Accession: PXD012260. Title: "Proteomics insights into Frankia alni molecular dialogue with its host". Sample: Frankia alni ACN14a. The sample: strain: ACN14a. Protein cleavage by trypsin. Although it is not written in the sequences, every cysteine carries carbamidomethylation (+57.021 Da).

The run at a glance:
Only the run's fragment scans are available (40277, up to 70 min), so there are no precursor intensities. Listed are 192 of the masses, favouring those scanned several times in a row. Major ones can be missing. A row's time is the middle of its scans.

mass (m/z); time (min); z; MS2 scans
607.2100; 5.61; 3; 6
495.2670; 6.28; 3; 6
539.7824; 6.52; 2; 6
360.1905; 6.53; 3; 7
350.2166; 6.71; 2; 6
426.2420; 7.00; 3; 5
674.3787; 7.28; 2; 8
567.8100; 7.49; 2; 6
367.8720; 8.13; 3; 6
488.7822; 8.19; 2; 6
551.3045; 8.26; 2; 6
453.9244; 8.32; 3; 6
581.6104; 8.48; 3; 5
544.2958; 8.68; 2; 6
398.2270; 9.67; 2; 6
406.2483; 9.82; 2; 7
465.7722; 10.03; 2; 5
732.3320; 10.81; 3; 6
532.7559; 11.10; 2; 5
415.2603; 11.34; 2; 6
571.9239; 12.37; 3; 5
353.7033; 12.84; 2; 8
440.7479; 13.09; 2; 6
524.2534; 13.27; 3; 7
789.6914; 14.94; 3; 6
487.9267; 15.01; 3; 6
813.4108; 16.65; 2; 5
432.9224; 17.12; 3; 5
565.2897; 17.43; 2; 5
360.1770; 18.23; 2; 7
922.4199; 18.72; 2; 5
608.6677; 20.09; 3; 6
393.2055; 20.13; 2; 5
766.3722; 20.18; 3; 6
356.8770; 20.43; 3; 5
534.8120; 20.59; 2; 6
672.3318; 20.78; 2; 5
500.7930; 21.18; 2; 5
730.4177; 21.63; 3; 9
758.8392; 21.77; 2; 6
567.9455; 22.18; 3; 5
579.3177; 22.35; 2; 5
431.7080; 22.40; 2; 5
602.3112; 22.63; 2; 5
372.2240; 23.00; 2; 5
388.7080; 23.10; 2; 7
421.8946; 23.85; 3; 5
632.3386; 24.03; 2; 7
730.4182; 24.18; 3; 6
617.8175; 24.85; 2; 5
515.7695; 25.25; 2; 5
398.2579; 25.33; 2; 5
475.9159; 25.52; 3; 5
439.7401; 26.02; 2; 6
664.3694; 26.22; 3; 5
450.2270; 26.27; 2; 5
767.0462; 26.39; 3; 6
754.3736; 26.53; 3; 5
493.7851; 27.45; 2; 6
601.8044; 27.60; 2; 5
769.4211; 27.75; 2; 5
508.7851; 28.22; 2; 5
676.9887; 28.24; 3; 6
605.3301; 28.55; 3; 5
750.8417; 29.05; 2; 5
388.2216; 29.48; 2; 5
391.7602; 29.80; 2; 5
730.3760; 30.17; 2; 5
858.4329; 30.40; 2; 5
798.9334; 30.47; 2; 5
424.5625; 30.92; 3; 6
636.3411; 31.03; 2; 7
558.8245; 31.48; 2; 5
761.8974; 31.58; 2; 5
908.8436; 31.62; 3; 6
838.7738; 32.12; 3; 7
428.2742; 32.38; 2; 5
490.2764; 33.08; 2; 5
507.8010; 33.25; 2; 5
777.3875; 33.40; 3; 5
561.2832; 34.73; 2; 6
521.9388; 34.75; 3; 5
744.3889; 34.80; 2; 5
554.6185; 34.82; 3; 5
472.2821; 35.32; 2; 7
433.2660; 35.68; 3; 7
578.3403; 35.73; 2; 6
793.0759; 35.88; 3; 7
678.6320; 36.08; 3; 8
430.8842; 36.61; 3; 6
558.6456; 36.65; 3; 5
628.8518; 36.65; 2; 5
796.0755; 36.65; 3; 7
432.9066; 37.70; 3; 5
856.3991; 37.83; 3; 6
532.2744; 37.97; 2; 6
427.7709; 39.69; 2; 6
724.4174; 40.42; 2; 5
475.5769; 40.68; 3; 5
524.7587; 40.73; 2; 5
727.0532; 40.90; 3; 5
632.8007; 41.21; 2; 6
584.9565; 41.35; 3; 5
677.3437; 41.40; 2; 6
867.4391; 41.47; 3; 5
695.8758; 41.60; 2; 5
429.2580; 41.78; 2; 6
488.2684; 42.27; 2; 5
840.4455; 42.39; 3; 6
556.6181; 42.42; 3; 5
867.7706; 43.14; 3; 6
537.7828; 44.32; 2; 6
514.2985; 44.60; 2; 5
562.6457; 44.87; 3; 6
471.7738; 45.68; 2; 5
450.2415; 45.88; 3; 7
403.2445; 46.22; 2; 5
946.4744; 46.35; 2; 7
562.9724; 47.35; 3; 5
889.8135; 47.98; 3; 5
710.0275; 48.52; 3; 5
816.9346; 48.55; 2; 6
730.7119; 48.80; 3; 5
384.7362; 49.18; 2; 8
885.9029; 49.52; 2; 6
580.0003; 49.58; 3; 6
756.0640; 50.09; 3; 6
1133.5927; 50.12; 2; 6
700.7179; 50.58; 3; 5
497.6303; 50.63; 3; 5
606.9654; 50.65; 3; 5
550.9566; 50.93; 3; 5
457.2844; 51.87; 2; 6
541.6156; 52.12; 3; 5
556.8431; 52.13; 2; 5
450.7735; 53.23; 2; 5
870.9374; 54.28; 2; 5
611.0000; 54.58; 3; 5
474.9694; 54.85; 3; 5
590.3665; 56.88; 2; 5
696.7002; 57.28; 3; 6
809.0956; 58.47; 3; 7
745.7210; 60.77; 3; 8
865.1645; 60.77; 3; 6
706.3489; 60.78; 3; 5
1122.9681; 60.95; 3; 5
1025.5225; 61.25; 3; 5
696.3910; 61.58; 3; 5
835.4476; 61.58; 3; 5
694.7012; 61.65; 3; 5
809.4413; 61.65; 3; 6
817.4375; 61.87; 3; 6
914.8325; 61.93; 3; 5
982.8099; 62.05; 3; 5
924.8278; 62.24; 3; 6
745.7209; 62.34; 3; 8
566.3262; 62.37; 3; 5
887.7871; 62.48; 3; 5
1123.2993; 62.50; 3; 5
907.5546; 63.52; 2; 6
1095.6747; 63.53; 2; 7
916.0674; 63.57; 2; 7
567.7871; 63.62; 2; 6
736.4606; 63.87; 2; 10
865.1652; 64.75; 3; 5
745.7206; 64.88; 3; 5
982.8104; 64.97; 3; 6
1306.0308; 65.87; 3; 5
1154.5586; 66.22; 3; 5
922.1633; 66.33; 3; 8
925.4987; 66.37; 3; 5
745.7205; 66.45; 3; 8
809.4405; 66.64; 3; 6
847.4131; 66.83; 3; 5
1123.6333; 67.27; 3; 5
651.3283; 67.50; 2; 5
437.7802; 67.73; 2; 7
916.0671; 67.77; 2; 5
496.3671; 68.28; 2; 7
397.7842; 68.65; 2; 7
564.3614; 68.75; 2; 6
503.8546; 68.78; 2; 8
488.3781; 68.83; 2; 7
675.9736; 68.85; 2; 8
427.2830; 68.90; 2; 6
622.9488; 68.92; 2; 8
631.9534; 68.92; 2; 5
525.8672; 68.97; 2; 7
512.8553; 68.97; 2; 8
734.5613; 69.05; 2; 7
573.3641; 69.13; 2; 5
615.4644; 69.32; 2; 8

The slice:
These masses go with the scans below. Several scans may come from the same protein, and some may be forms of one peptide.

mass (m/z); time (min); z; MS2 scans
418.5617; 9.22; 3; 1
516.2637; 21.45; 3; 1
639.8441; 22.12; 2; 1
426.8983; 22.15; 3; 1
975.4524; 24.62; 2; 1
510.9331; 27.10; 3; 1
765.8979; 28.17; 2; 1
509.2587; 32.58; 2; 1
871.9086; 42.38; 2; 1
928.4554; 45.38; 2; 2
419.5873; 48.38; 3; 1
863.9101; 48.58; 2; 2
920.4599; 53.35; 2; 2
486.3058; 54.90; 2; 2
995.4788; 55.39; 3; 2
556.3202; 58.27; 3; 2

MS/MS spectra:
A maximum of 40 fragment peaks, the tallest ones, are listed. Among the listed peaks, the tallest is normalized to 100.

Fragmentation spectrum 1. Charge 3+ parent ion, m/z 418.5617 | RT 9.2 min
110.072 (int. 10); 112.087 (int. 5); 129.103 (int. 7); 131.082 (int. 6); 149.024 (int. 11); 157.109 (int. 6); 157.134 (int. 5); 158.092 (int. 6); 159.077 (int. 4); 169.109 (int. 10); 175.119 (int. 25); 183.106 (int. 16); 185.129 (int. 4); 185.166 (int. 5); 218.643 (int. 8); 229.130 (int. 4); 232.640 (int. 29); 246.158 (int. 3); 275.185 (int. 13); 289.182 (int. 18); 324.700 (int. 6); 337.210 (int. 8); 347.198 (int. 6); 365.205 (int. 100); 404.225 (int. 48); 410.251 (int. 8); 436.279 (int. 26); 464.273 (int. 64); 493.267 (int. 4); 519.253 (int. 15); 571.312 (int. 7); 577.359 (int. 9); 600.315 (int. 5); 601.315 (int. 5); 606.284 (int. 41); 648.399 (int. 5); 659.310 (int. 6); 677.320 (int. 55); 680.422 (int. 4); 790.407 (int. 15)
Peak annotations: [(175.119, "y1"), (246.158, "y2"), (404.225, "y4"), (519.253, "y5"), (606.284, "y6"), (677.320, "y7"), (790.407, "y8"), (365.205, "b3"), (183.106, "b3 2+"), (464.273, "b4"), (232.640, "b4 2+"), (577.359, "b5"), (289.182, "b5 2+"), (648.399, "b6"), (324.700, "b6 2+"), (157.109, "y1-H2O"), (158.092, "y1-NH3"), (229.130, "y2-NH3"), (659.310, "y7-H2O"), (337.210, "a3"), (436.279, "a4"), (131.082, "int(AS-CO)"), (157.134, "int(LA-CO)"), (159.077, "int(AS)"), (185.129, "int(LA)"), (110.072, "imm. H"), (112.087, "imm. R-NH3")]
Peptide: RAHVLASDGTAR (confidence 99%)

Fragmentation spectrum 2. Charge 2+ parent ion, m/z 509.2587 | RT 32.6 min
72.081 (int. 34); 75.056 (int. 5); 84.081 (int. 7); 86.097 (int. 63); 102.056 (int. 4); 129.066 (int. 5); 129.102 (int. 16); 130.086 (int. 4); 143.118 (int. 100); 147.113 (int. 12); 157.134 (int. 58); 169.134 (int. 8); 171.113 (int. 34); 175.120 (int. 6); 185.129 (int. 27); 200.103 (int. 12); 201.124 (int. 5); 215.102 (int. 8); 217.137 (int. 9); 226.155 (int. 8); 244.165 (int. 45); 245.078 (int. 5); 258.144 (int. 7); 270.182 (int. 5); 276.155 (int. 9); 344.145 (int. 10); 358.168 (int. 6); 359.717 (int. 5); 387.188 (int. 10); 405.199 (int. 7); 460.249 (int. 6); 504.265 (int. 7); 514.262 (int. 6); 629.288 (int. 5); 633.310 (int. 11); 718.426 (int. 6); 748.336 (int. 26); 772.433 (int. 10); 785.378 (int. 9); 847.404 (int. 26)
Peak annotations: [(147.113, "y1"), (276.155, "y2"), (405.199, "y3"), (504.265, "y4"), (633.310, "y5"), (748.336, "y6"), (847.404, "y7"), (171.113, "b2"), (270.182, "b3"), (129.102, "y1-H2O"), (130.086, "y1-NH3"), (258.144, "y2-H2O"), (387.188, "y3-H2O"), (143.118, "a2"), (215.102, "int(VD)"), (245.078, "int(DE)"), (344.145, "int(VDE)"), (72.081, "imm. V"), (84.081, "imm. K-NH3"), (86.097, "imm. L/I"), (102.056, "imm. E")]
Peptide: GIVDEVEEK (confidence 99%)

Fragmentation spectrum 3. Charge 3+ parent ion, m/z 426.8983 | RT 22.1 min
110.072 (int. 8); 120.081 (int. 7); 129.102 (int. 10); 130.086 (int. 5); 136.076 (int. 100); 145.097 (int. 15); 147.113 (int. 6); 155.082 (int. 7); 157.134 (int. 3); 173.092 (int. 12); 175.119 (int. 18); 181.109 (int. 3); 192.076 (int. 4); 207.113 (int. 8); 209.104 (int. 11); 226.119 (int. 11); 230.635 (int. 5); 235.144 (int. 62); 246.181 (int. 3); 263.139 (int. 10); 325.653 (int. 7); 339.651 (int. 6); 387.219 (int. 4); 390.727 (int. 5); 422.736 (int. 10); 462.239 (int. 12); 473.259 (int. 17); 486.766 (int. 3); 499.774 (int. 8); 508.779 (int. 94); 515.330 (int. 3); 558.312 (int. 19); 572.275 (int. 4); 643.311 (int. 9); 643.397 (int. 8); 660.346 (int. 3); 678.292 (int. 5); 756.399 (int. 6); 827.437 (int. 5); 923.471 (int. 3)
Peak annotations: [(175.119, "y1"), (230.635, "y3 2+"), (660.346, "y5"), (387.219, "y6 2+"), (422.736, "y7 2+"), (473.259, "y8 2+"), (508.779, "y9 2+"), (558.312, "y10 2+"), (263.139, "b2"), (572.275, "y4-NH3"), (643.311, "y5-NH3"), (756.399, "y6-NH3"), (827.437, "y7-NH3"), (499.774, "y9-H2O 2+"), (235.144, "a2"), (145.097, "int(AT-CO)"), (155.082, "int(AT-H2O)"), (173.092, "int(AT)"), (136.076, "imm. Y")]
Peptide: YVATAIAERER (confidence 99%)

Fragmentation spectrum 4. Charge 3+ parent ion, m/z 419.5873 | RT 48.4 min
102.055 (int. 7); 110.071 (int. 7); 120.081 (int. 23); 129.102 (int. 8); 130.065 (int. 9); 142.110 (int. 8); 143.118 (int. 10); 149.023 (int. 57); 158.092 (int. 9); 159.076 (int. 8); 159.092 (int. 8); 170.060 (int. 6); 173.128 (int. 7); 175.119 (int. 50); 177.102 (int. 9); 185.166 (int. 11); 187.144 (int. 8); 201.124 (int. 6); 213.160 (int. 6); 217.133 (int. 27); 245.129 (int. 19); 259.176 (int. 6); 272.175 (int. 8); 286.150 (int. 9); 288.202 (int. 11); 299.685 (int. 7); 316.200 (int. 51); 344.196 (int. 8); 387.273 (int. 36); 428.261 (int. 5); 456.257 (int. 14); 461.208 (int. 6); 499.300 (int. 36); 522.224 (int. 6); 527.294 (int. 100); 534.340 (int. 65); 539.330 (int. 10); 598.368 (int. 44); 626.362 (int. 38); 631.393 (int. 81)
Peak annotations: [(175.119, "y1"), (288.202, "y2"), (387.273, "y3"), (534.340, "y4"), (631.393, "y5"), (316.200, "y5 2+"), (286.150, "b2"), (456.257, "b4"), (527.294, "b5"), (626.362, "b6"), (158.092, "y1-NH3"), (102.055, "a1"), (428.261, "a4"), (499.300, "a5"), (598.368, "a6"), (185.166, "int(VL-CO)"), (213.160, "int(VL)"), (217.133, "int(PF-CO)"), (245.129, "int(PF)"), (344.196, "int(VPF)"), (120.081, "imm. F")]
Peptide: ERGLAVPFVLR (confidence 99%)

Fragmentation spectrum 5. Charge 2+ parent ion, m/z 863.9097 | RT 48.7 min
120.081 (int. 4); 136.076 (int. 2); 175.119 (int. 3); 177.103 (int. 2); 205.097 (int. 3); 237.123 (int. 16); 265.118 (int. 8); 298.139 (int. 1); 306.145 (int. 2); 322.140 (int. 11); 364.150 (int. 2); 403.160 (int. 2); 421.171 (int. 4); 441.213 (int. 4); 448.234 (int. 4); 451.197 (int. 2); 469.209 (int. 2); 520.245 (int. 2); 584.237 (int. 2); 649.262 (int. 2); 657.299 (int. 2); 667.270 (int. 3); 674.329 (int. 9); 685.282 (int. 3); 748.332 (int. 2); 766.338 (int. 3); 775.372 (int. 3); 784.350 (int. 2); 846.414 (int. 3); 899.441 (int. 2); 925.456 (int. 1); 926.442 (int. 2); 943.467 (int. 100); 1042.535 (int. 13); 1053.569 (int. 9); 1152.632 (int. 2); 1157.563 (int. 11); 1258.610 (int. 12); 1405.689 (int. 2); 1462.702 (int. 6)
Peak annotations: [(175.119, "y1"), (448.234, "y4"), (674.329, "y6"), (775.372, "y7"), (846.414, "y8"), (943.467, "y9"), (1042.535, "y10"), (1157.563, "y11"), (1258.610, "y12"), (1405.689, "y13"), (1462.702, "y14"), (265.118, "b2"), (322.140, "b3"), (469.209, "b4"), (685.282, "b6"), (784.350, "b7"), (657.299, "y6-NH3"), (925.456, "y9-H2O"), (926.442, "y9-NH3"), (451.197, "b4-H2O"), (667.270, "b6-H2O"), (766.338, "b7-H2O"), (237.123, "a2"), (441.213, "a4"), (177.103, "int(GF-CO)"), (205.097, "int(GF)"), (298.139, "int(PEA)"), (306.145, "int(GFT)"), (364.150, "int(FTD)"), (421.171, "int(GFTD)"), (120.081, "imm. F"), (136.076, "imm. Y")]
Peptide: TYGFTDVPATPEAMAR (confidence 99%)

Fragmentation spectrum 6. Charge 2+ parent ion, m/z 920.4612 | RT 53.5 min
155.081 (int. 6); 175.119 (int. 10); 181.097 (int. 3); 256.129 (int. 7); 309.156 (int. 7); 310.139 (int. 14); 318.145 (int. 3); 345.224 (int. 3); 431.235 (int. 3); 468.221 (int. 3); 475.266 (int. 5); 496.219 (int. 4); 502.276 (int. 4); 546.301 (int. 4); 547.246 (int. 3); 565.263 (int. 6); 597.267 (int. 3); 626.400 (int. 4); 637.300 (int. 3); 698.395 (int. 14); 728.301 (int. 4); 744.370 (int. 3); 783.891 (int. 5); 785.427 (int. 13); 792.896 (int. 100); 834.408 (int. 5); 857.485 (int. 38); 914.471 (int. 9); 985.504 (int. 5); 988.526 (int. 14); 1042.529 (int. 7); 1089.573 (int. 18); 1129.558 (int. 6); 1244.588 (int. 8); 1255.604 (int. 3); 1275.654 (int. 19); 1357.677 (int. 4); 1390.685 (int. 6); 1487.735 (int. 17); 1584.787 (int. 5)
Peak annotations: [(175.119, "y1"), (475.266, "y5"), (546.301, "y6"), (857.485, "y9"), (988.526, "y10"), (1089.573, "y11"), (1275.654, "y12"), (1390.685, "y13"), (1487.735, "y14"), (744.370, "y14 2+"), (1584.787, "y15"), (792.896, "y15 2+"), (155.081, "b2"), (256.129, "b3"), (565.263, "b6"), (783.891, "y15-H2O 2+"), (834.408, "y16-H2O 2+"), (310.139, "int(PPD)"), (496.219, "int(PPDW)"), (597.267, "int(PPDWT)")]
Peptide: PGTPPDWTMPTLAGGSVR (confidence 99%)

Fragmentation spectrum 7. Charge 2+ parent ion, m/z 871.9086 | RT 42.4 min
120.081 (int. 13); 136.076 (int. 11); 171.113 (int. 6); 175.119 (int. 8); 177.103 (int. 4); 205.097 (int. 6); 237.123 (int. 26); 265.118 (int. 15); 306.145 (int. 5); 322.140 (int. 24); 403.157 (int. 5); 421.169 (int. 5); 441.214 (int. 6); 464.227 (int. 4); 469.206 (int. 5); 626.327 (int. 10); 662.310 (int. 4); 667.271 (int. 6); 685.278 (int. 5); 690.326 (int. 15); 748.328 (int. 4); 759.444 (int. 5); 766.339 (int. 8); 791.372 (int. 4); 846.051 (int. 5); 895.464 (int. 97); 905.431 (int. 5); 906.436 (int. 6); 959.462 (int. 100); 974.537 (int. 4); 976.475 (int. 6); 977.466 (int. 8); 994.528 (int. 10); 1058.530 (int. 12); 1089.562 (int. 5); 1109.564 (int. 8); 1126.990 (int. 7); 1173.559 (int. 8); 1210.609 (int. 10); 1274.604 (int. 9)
Against scan 5, this peptide measures about 16.00 Da heavier. Shared peaks include that scan's b2, b3, b4, b6 and y1. Moved by the same mass: that scan's y4 to 464.227, y6 to 690.326, y7 to 791.372, y9 to 959.462, y10 to 1058.530.
Peak annotations: [(175.119, "y1"), (464.227, "y4"), (690.326, "y6"), (791.372, "y7"), (959.462, "y9"), (1058.530, "y10"), (1173.559, "y11"), (1274.604, "y12"), (265.118, "b2"), (322.140, "b3"), (469.206, "b4"), (685.278, "b6"), (626.327, "y6-CH4SO"), (895.464, "y9-CH4SO"), (994.528, "y10-CH4SO"), (1109.564, "y11-CH4SO"), (1210.609, "y12-CH4SO"), (667.271, "b6-H2O"), (766.339, "b7-H2O"), (237.123, "a2"), (441.214, "a4"), (177.103, "int(GF-CO)"), (205.097, "int(GF)"), (306.145, "int(GFT)"), (421.169, "int(GFTD)"), (120.081, "imm. F"), (136.076, "imm. Y")]
Peptide: TYGFTDVPATPEAM[+15.9949]AR (confidence 99%)

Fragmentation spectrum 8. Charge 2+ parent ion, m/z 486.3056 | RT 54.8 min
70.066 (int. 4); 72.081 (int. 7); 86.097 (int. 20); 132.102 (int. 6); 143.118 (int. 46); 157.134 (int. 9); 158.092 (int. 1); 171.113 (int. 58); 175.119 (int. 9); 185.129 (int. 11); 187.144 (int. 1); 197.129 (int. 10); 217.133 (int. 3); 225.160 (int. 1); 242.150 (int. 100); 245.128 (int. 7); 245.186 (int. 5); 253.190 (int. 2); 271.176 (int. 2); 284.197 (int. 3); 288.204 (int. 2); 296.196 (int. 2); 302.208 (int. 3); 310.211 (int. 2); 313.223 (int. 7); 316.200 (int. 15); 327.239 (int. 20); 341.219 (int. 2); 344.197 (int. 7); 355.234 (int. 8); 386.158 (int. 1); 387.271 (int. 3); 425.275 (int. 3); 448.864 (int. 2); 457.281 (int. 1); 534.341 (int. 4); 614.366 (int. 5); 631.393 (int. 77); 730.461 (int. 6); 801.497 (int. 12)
Against scan 4, the neutral mass is about 285.14 Da lighter. Recurring here: that scan's y1, y2, y3, y4, y5 and y5 2+. Moved by the same mass: scan 4's b4 to 171.113 (b2 here), b5 to 242.150 (b3 here), b6 to 341.219 (b4 here).
Peak annotations: [(175.119, "y1"), (288.204, "y2"), (387.271, "y3"), (534.341, "y4"), (631.393, "y5"), (316.200, "y5 2+"), (730.461, "y6"), (801.497, "y7"), (171.113, "b2"), (242.150, "b3"), (341.219, "b4"), (158.092, "y1-NH3"), (271.176, "y2-NH3"), (614.366, "y5-NH3"), (143.118, "a2"), (313.223, "a4"), (157.134, "int(LA-CO)"), (185.129, "int(LA)"), (197.129, "int(VP)"), (217.133, "int(PF-CO)"), (245.128, "int(PF)"), (284.197, "int(LAV)"), (344.197, "int(VPF)"), (457.281, "int(PFVL)"), (70.066, "imm. P"), (72.081, "imm. V"), (86.097, "imm. L/I")]
Peptide: GLAVPFVLR (confidence 99%)

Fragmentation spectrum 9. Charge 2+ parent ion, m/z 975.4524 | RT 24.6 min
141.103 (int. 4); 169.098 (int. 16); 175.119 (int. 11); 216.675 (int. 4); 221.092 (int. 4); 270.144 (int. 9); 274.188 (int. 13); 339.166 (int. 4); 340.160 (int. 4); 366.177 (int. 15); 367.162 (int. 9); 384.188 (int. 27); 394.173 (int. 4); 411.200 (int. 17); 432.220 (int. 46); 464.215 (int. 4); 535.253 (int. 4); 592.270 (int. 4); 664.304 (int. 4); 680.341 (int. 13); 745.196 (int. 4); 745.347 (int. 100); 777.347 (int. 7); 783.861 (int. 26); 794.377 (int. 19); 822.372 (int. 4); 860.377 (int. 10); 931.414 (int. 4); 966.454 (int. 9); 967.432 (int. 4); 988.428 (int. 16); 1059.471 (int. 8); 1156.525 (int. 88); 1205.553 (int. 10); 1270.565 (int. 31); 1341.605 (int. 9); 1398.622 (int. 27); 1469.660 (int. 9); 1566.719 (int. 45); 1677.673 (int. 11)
Peak annotations: [(175.119, "y1"), (432.220, "y4"), (745.347, "y7"), (860.377, "y8"), (931.414, "y9"), (988.428, "y10"), (1059.471, "y11"), (1156.525, "y12"), (1270.565, "y13"), (1341.605, "y14"), (1398.622, "y15"), (1469.660, "y16"), (1566.719, "y17"), (783.861, "y17 2+"), (169.098, "b2"), (270.144, "b3"), (384.188, "b4"), (680.341, "b8"), (794.377, "b9"), (1205.553, "b14"), (366.177, "b4-H2O"), (367.162, "b4-NH3"), (464.215, "b5-NH3"), (535.253, "b6-NH3"), (592.270, "b7-NH3"), (777.347, "b9-NH3"), (141.103, "a2"), (966.454, "prec-H2O 2+"), (340.160, "int(NPAG)"), (411.200, "int(PAGAN)")]
Peptide: PATNPAGANPAGADPTDGAER (confidence 99%)

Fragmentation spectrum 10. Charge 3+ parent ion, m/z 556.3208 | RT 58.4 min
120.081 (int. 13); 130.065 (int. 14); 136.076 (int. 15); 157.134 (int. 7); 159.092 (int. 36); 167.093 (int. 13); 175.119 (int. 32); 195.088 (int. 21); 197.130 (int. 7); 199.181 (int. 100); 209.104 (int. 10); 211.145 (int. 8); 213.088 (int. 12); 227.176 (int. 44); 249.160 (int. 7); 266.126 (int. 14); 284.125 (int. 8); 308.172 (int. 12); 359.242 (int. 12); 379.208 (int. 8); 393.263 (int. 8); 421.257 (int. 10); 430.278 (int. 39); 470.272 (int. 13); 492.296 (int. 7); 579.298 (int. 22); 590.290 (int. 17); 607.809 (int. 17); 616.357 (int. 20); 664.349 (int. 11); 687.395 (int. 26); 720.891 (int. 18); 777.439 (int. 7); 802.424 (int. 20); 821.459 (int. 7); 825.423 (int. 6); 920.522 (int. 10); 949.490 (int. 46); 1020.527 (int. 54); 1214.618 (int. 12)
Peak annotations: [(175.119, "y1"), (359.242, "y3"), (430.278, "y4"), (616.357, "y5"), (687.395, "y6"), (802.424, "y7"), (949.490, "y8"), (1020.527, "y9"), (579.298, "y10 2+"), (1214.618, "y11"), (607.809, "y11 2+"), (664.349, "y12 2+"), (720.891, "y13 2+"), (777.439, "y14 2+"), (227.176, "b2"), (199.181, "a2"), (167.093, "int(GH-CO)"), (195.088, "int(GH)"), (209.104, "int(HA)"), (266.126, "int(GHA)"), (308.172, "int(LGH)"), (379.208, "int(LGHA)"), (421.257, "int(LLGH)"), (120.081, "imm. F"), (159.092, "imm. W")]
Peptide: LLLLGHAFDAWAALR (confidence 99%)

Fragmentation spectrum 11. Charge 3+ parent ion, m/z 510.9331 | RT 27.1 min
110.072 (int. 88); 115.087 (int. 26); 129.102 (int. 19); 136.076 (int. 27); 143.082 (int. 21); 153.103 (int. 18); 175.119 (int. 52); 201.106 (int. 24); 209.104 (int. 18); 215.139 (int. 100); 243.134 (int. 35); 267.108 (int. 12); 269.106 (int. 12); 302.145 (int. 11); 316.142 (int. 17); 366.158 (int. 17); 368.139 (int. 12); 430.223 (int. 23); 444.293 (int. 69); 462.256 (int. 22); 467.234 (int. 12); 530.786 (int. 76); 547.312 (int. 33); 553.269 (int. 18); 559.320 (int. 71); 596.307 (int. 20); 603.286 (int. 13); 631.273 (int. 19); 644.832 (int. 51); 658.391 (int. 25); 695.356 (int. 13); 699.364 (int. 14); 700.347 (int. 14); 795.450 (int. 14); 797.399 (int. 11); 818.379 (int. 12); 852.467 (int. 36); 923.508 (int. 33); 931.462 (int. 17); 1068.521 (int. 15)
Peak annotations: [(175.119, "y1"), (444.293, "y4"), (559.320, "y5"), (658.391, "y6"), (795.450, "y7"), (852.467, "y8"), (923.508, "y9"), (462.256, "y9 2+"), (530.786, "y10 2+"), (596.307, "y11 2+"), (644.832, "y12 2+"), (430.223, "y12 3+"), (243.134, "b2"), (700.347, "y13-H2O 2+"), (215.139, "a2"), (209.104, "int(HA)"), (269.106, "int(MH)"), (366.158, "int(PMH)"), (631.273, "int(PMHAGH)"), (110.072, "imm. H")]
Peptide: LEPMHAGHVDGLVR (confidence 99%)

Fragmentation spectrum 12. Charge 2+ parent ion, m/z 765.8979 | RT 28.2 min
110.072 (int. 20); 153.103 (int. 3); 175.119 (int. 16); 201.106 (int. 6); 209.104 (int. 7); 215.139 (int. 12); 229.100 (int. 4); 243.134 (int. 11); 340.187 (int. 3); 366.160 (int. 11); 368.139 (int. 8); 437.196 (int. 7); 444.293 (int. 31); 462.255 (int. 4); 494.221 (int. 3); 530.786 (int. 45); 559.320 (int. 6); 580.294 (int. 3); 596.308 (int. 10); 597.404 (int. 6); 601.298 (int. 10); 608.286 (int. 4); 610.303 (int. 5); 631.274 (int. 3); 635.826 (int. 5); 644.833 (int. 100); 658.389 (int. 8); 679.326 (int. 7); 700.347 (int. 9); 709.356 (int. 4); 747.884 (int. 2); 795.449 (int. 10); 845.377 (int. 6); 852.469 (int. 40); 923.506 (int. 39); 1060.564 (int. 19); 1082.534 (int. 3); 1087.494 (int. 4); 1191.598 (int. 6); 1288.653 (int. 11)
The same neutral mass as scan 11, in a different charge state. The peaks in common include scan 11's y6, y7, y8, y9, y9 2+, y10 2+, y11 2+ and y12 2+.
Peak annotations: [(175.119, "y1"), (444.293, "y4"), (559.320, "y5"), (658.389, "y6"), (795.449, "y7"), (852.469, "y8"), (923.506, "y9"), (462.255, "y9 2+"), (1060.564, "y10"), (530.786, "y10 2+"), (1191.598, "y11"), (596.308, "y11 2+"), (1288.653, "y12"), (644.833, "y12 2+"), (709.356, "y13 2+"), (243.134, "b2"), (340.187, "b3"), (608.286, "b5"), (679.326, "b6"), (1087.494, "b10"), (635.826, "y12-H2O 2+"), (700.347, "y13-H2O 2+"), (215.139, "a2"), (580.294, "a5"), (201.106, "int(PM-CO)"), (209.104, "int(HA)"), (229.100, "int(PM)"), (366.160, "int(PMH)"), (437.196, "int(PMHA)"), (494.221, "int(PMHAG)"), (631.274, "int(PMHAGH)"), (110.072, "imm. H")]
Peptide: LEPMHAGHVDGLVR (confidence 99%)

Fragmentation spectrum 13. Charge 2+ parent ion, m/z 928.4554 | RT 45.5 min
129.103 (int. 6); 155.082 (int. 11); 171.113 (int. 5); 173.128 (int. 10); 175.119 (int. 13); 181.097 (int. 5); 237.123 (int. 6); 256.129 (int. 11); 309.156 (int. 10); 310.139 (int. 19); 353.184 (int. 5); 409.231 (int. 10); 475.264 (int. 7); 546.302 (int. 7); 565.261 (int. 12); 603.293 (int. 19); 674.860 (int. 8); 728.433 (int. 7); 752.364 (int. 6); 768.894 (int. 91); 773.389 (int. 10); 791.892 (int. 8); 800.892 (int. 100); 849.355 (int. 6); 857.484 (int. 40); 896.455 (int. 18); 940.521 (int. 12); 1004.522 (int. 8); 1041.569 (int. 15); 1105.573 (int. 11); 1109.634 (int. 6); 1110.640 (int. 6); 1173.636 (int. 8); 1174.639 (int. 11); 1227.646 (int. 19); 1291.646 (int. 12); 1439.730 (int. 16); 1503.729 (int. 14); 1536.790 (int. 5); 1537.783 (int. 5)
Against scan 6, the neutral mass is about 15.99 Da heavier. The peaks in common include that scan's b2, b3, b6, y1, y5, y6 and y9. Moved by the same mass, divided by the ion's charge: that scan's y10 to 1004.522, y11 to 1105.573, y12 to 1291.646, y14 to 1503.729, y14 2+ to 752.364.
Peak annotations: [(175.119, "y1"), (475.264, "y5"), (546.302, "y6"), (857.484, "y9"), (1004.522, "y10"), (1105.573, "y11"), (1291.646, "y12"), (1503.729, "y14"), (752.364, "y14 2+"), (800.892, "y15 2+"), (155.082, "b2"), (256.129, "b3"), (353.184, "b4"), (565.261, "b6"), (940.521, "y10-CH4SO"), (1041.569, "y11-CH4SO"), (1227.646, "y12-CH4SO"), (1439.730, "y14-CH4SO"), (1536.790, "y15-CH4SO"), (768.894, "y15-CH4SO 2+"), (791.892, "y15-H2O 2+"), (896.455, "prec-CH4SO 2+"), (310.139, "int(PPD)"), (1537.783, "y15-CH4SO iso1")]
Peptide: PGTPPDWTM[+15.9949]PTLAGGSVR (confidence 99%)

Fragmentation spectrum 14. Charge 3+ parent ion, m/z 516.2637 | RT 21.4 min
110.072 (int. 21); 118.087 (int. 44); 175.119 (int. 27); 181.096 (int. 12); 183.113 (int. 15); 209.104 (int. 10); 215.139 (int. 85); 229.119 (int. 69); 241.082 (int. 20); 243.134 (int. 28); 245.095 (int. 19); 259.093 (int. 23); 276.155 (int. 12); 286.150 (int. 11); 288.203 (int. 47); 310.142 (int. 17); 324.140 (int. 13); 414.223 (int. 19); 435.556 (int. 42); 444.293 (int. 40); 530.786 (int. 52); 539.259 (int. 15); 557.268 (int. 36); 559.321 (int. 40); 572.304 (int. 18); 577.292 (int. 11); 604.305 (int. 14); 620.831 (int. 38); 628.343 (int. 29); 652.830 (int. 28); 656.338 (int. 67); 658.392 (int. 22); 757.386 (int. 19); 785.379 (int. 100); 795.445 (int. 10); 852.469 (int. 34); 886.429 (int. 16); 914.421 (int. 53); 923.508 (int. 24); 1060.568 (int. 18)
Compared with scan 12, the neutral mass is about 15.99 Da heavier. The peaks in common include that scan's y4, y5, y6, y7, y8, y9, y10 and y10 2+. Moved by the same mass, divided by the ion's charge: scan 12's y11 2+ to 604.305, y12 2+ to 652.830.
Peak annotations: [(175.119, "y1"), (444.293, "y4"), (559.321, "y5"), (658.392, "y6"), (795.445, "y7"), (852.469, "y8"), (923.508, "y9"), (1060.568, "y10"), (530.786, "y10 2+"), (604.305, "y11 2+"), (652.830, "y12 2+"), (435.556, "y12 3+"), (243.134, "b2"), (572.304, "y11-CH4SO 2+"), (620.831, "y12-CH4SO 2+"), (215.139, "a2"), (110.072, "imm. H")]
Peptide: LEPM[+15.9949]HAGHVDGLVR (confidence 99%)
Probably mixed in: REPSSVEEV, charge 2, m/z 516.25; its peaks: y1 118.087, b2 286.150, b5 557.268, b6 656.338, b7 785.379, b8 914.421

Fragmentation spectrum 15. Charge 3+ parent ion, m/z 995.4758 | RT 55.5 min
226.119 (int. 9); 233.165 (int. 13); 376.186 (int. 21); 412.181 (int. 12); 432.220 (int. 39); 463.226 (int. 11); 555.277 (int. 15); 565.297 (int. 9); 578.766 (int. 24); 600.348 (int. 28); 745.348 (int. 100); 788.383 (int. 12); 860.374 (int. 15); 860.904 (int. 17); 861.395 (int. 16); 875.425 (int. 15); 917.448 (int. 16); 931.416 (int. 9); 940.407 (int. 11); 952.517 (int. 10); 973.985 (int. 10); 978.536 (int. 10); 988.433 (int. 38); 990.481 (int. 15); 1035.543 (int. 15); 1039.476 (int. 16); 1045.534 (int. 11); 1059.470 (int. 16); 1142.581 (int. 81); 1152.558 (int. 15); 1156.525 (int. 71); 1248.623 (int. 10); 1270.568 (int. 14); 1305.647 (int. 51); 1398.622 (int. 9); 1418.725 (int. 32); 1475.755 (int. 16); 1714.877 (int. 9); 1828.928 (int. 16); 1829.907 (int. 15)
Relative to scan 9, this peptide measures about 1034.52 Da heavier. Shared peaks include that scan's y7, y8, y9, y10, y11, y12, y13 and y15. Moved by the same mass: that scan's b4 to 1418.725 (b12 here), b8 to 1714.877 (b16 here), b9 to 1828.928 (b17 here).
Peak annotations: [(432.220, "y4"), (745.348, "y7"), (860.374, "y8"), (931.416, "y9"), (988.433, "y10"), (1059.470, "y11"), (1156.525, "y12"), (578.766, "y12 2+"), (1270.568, "y13"), (1398.622, "y15"), (376.186, "b3"), (1035.543, "b8"), (1418.725, "b12"), (1714.877, "b16"), (1828.928, "b17"), (233.165, "a2"), (226.119, "int(PAG)"), (412.181, "int(PAGAD)")]
Peptide: FLDLGFWRPATNPAGANPAGADPTDGAER (confidence 90%)
Probably mixed in: SISDLGIYPAVSPLDSNSR, charge 2, m/z 996.00; its peaks: y4 463.226, y8 875.425, y10 1045.534, y11 1142.581, y12 1305.647, y14 1475.755

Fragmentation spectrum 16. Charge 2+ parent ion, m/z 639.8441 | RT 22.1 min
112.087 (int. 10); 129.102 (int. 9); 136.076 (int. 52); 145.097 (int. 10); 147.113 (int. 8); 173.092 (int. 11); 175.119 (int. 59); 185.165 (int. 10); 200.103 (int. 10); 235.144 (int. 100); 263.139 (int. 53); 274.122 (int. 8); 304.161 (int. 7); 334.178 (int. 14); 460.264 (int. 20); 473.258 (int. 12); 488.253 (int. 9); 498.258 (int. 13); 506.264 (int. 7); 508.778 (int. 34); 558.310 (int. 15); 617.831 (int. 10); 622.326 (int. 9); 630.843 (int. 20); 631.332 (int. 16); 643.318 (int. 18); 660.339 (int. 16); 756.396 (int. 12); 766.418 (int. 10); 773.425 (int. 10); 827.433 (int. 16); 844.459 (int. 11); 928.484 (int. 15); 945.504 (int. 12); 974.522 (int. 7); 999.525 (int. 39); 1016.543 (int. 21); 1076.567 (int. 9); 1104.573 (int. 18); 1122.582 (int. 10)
The same neutral mass as scan 3, at another charge and at about the same time. Recurring here: that scan's b2, y1, y5, y8 2+, y9 2+ and y10 2+.
Peak annotations: [(175.119, "y1"), (304.161, "y2"), (460.264, "y3"), (660.339, "y5"), (773.425, "y6"), (844.459, "y7"), (945.504, "y8"), (473.258, "y8 2+"), (1016.543, "y9"), (508.778, "y9 2+"), (558.310, "y10 2+"), (263.139, "b2"), (334.178, "b3"), (506.264, "b5"), (1104.573, "b10"), (643.318, "y5-NH3"), (756.396, "y6-NH3"), (827.433, "y7-NH3"), (928.484, "y8-NH3"), (999.525, "y9-NH3"), (488.253, "b5-H2O"), (235.144, "a2"), (1076.567, "a10"), (630.843, "prec-H2O 2+"), (631.332, "prec-NH3 2+"), (145.097, "int(AT-CO)"), (173.092, "int(AT)"), (112.087, "imm. R-NH3"), (136.076, "imm. Y")]
Peptide: YVATAIAERER (confidence 99%)

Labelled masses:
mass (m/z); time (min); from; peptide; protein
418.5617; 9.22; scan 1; RAHVLASDGTAR; Acetyltransferase (Q0RHL4)
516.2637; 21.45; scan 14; LEPM[+15.9949]HAGHVDGLVR; Acetyltransferase (Q0RHL4)
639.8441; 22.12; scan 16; YVATAIAERER; Acetyltransferase (Q0RHL4)
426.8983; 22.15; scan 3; YVATAIAERER; Acetyltransferase (Q0RHL4)
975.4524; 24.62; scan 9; PATNPAGANPAGADPTDGAER; Acetyltransferase (Q0RHL4)
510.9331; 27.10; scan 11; LEPMHAGHVDGLVR; Acetyltransferase (Q0RHL4)
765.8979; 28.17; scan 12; LEPMHAGHVDGLVR; Acetyltransferase (Q0RHL4)
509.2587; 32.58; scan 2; GIVDEVEEK; rsfS
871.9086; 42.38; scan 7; TYGFTDVPATPEAM[+15.9949]AR; Acetyltransferase (Q0RHL4)
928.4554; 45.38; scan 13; PGTPPDWTM[+15.9949]PTLAGGSVR; Acetyltransferase (Q0RHL4)
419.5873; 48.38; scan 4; ERGLAVPFVLR; Acetyltransferase (Q0RHL4)
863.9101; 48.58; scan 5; TYGFTDVPATPEAMAR; Acetyltransferase (Q0RHL4)
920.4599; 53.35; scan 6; PGTPPDWTMPTLAGGSVR; Acetyltransferase (Q0RHL4)
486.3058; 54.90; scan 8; GLAVPFVLR; Acetyltransferase (Q0RHL4)
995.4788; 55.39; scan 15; FLDLGFWRPATNPAGANPAGADPTDGAER; Acetyltransferase (Q0RHL4)
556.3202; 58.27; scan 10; LLLLGHAFDAWAALR; Acetyltransferase (Q0RHL4)

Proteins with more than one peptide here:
- Scans 1, 3, 4, 5, 6, 7, 8, 9, 10, 11, 12, 13, 14, 15 and 16: 10 peptides of Acetyltransferase (FRAAL4370, Q0RHL4). These scans cover residues 2-33, 41-76, 124-152, 235-249 and 277-288 of its 314 residues.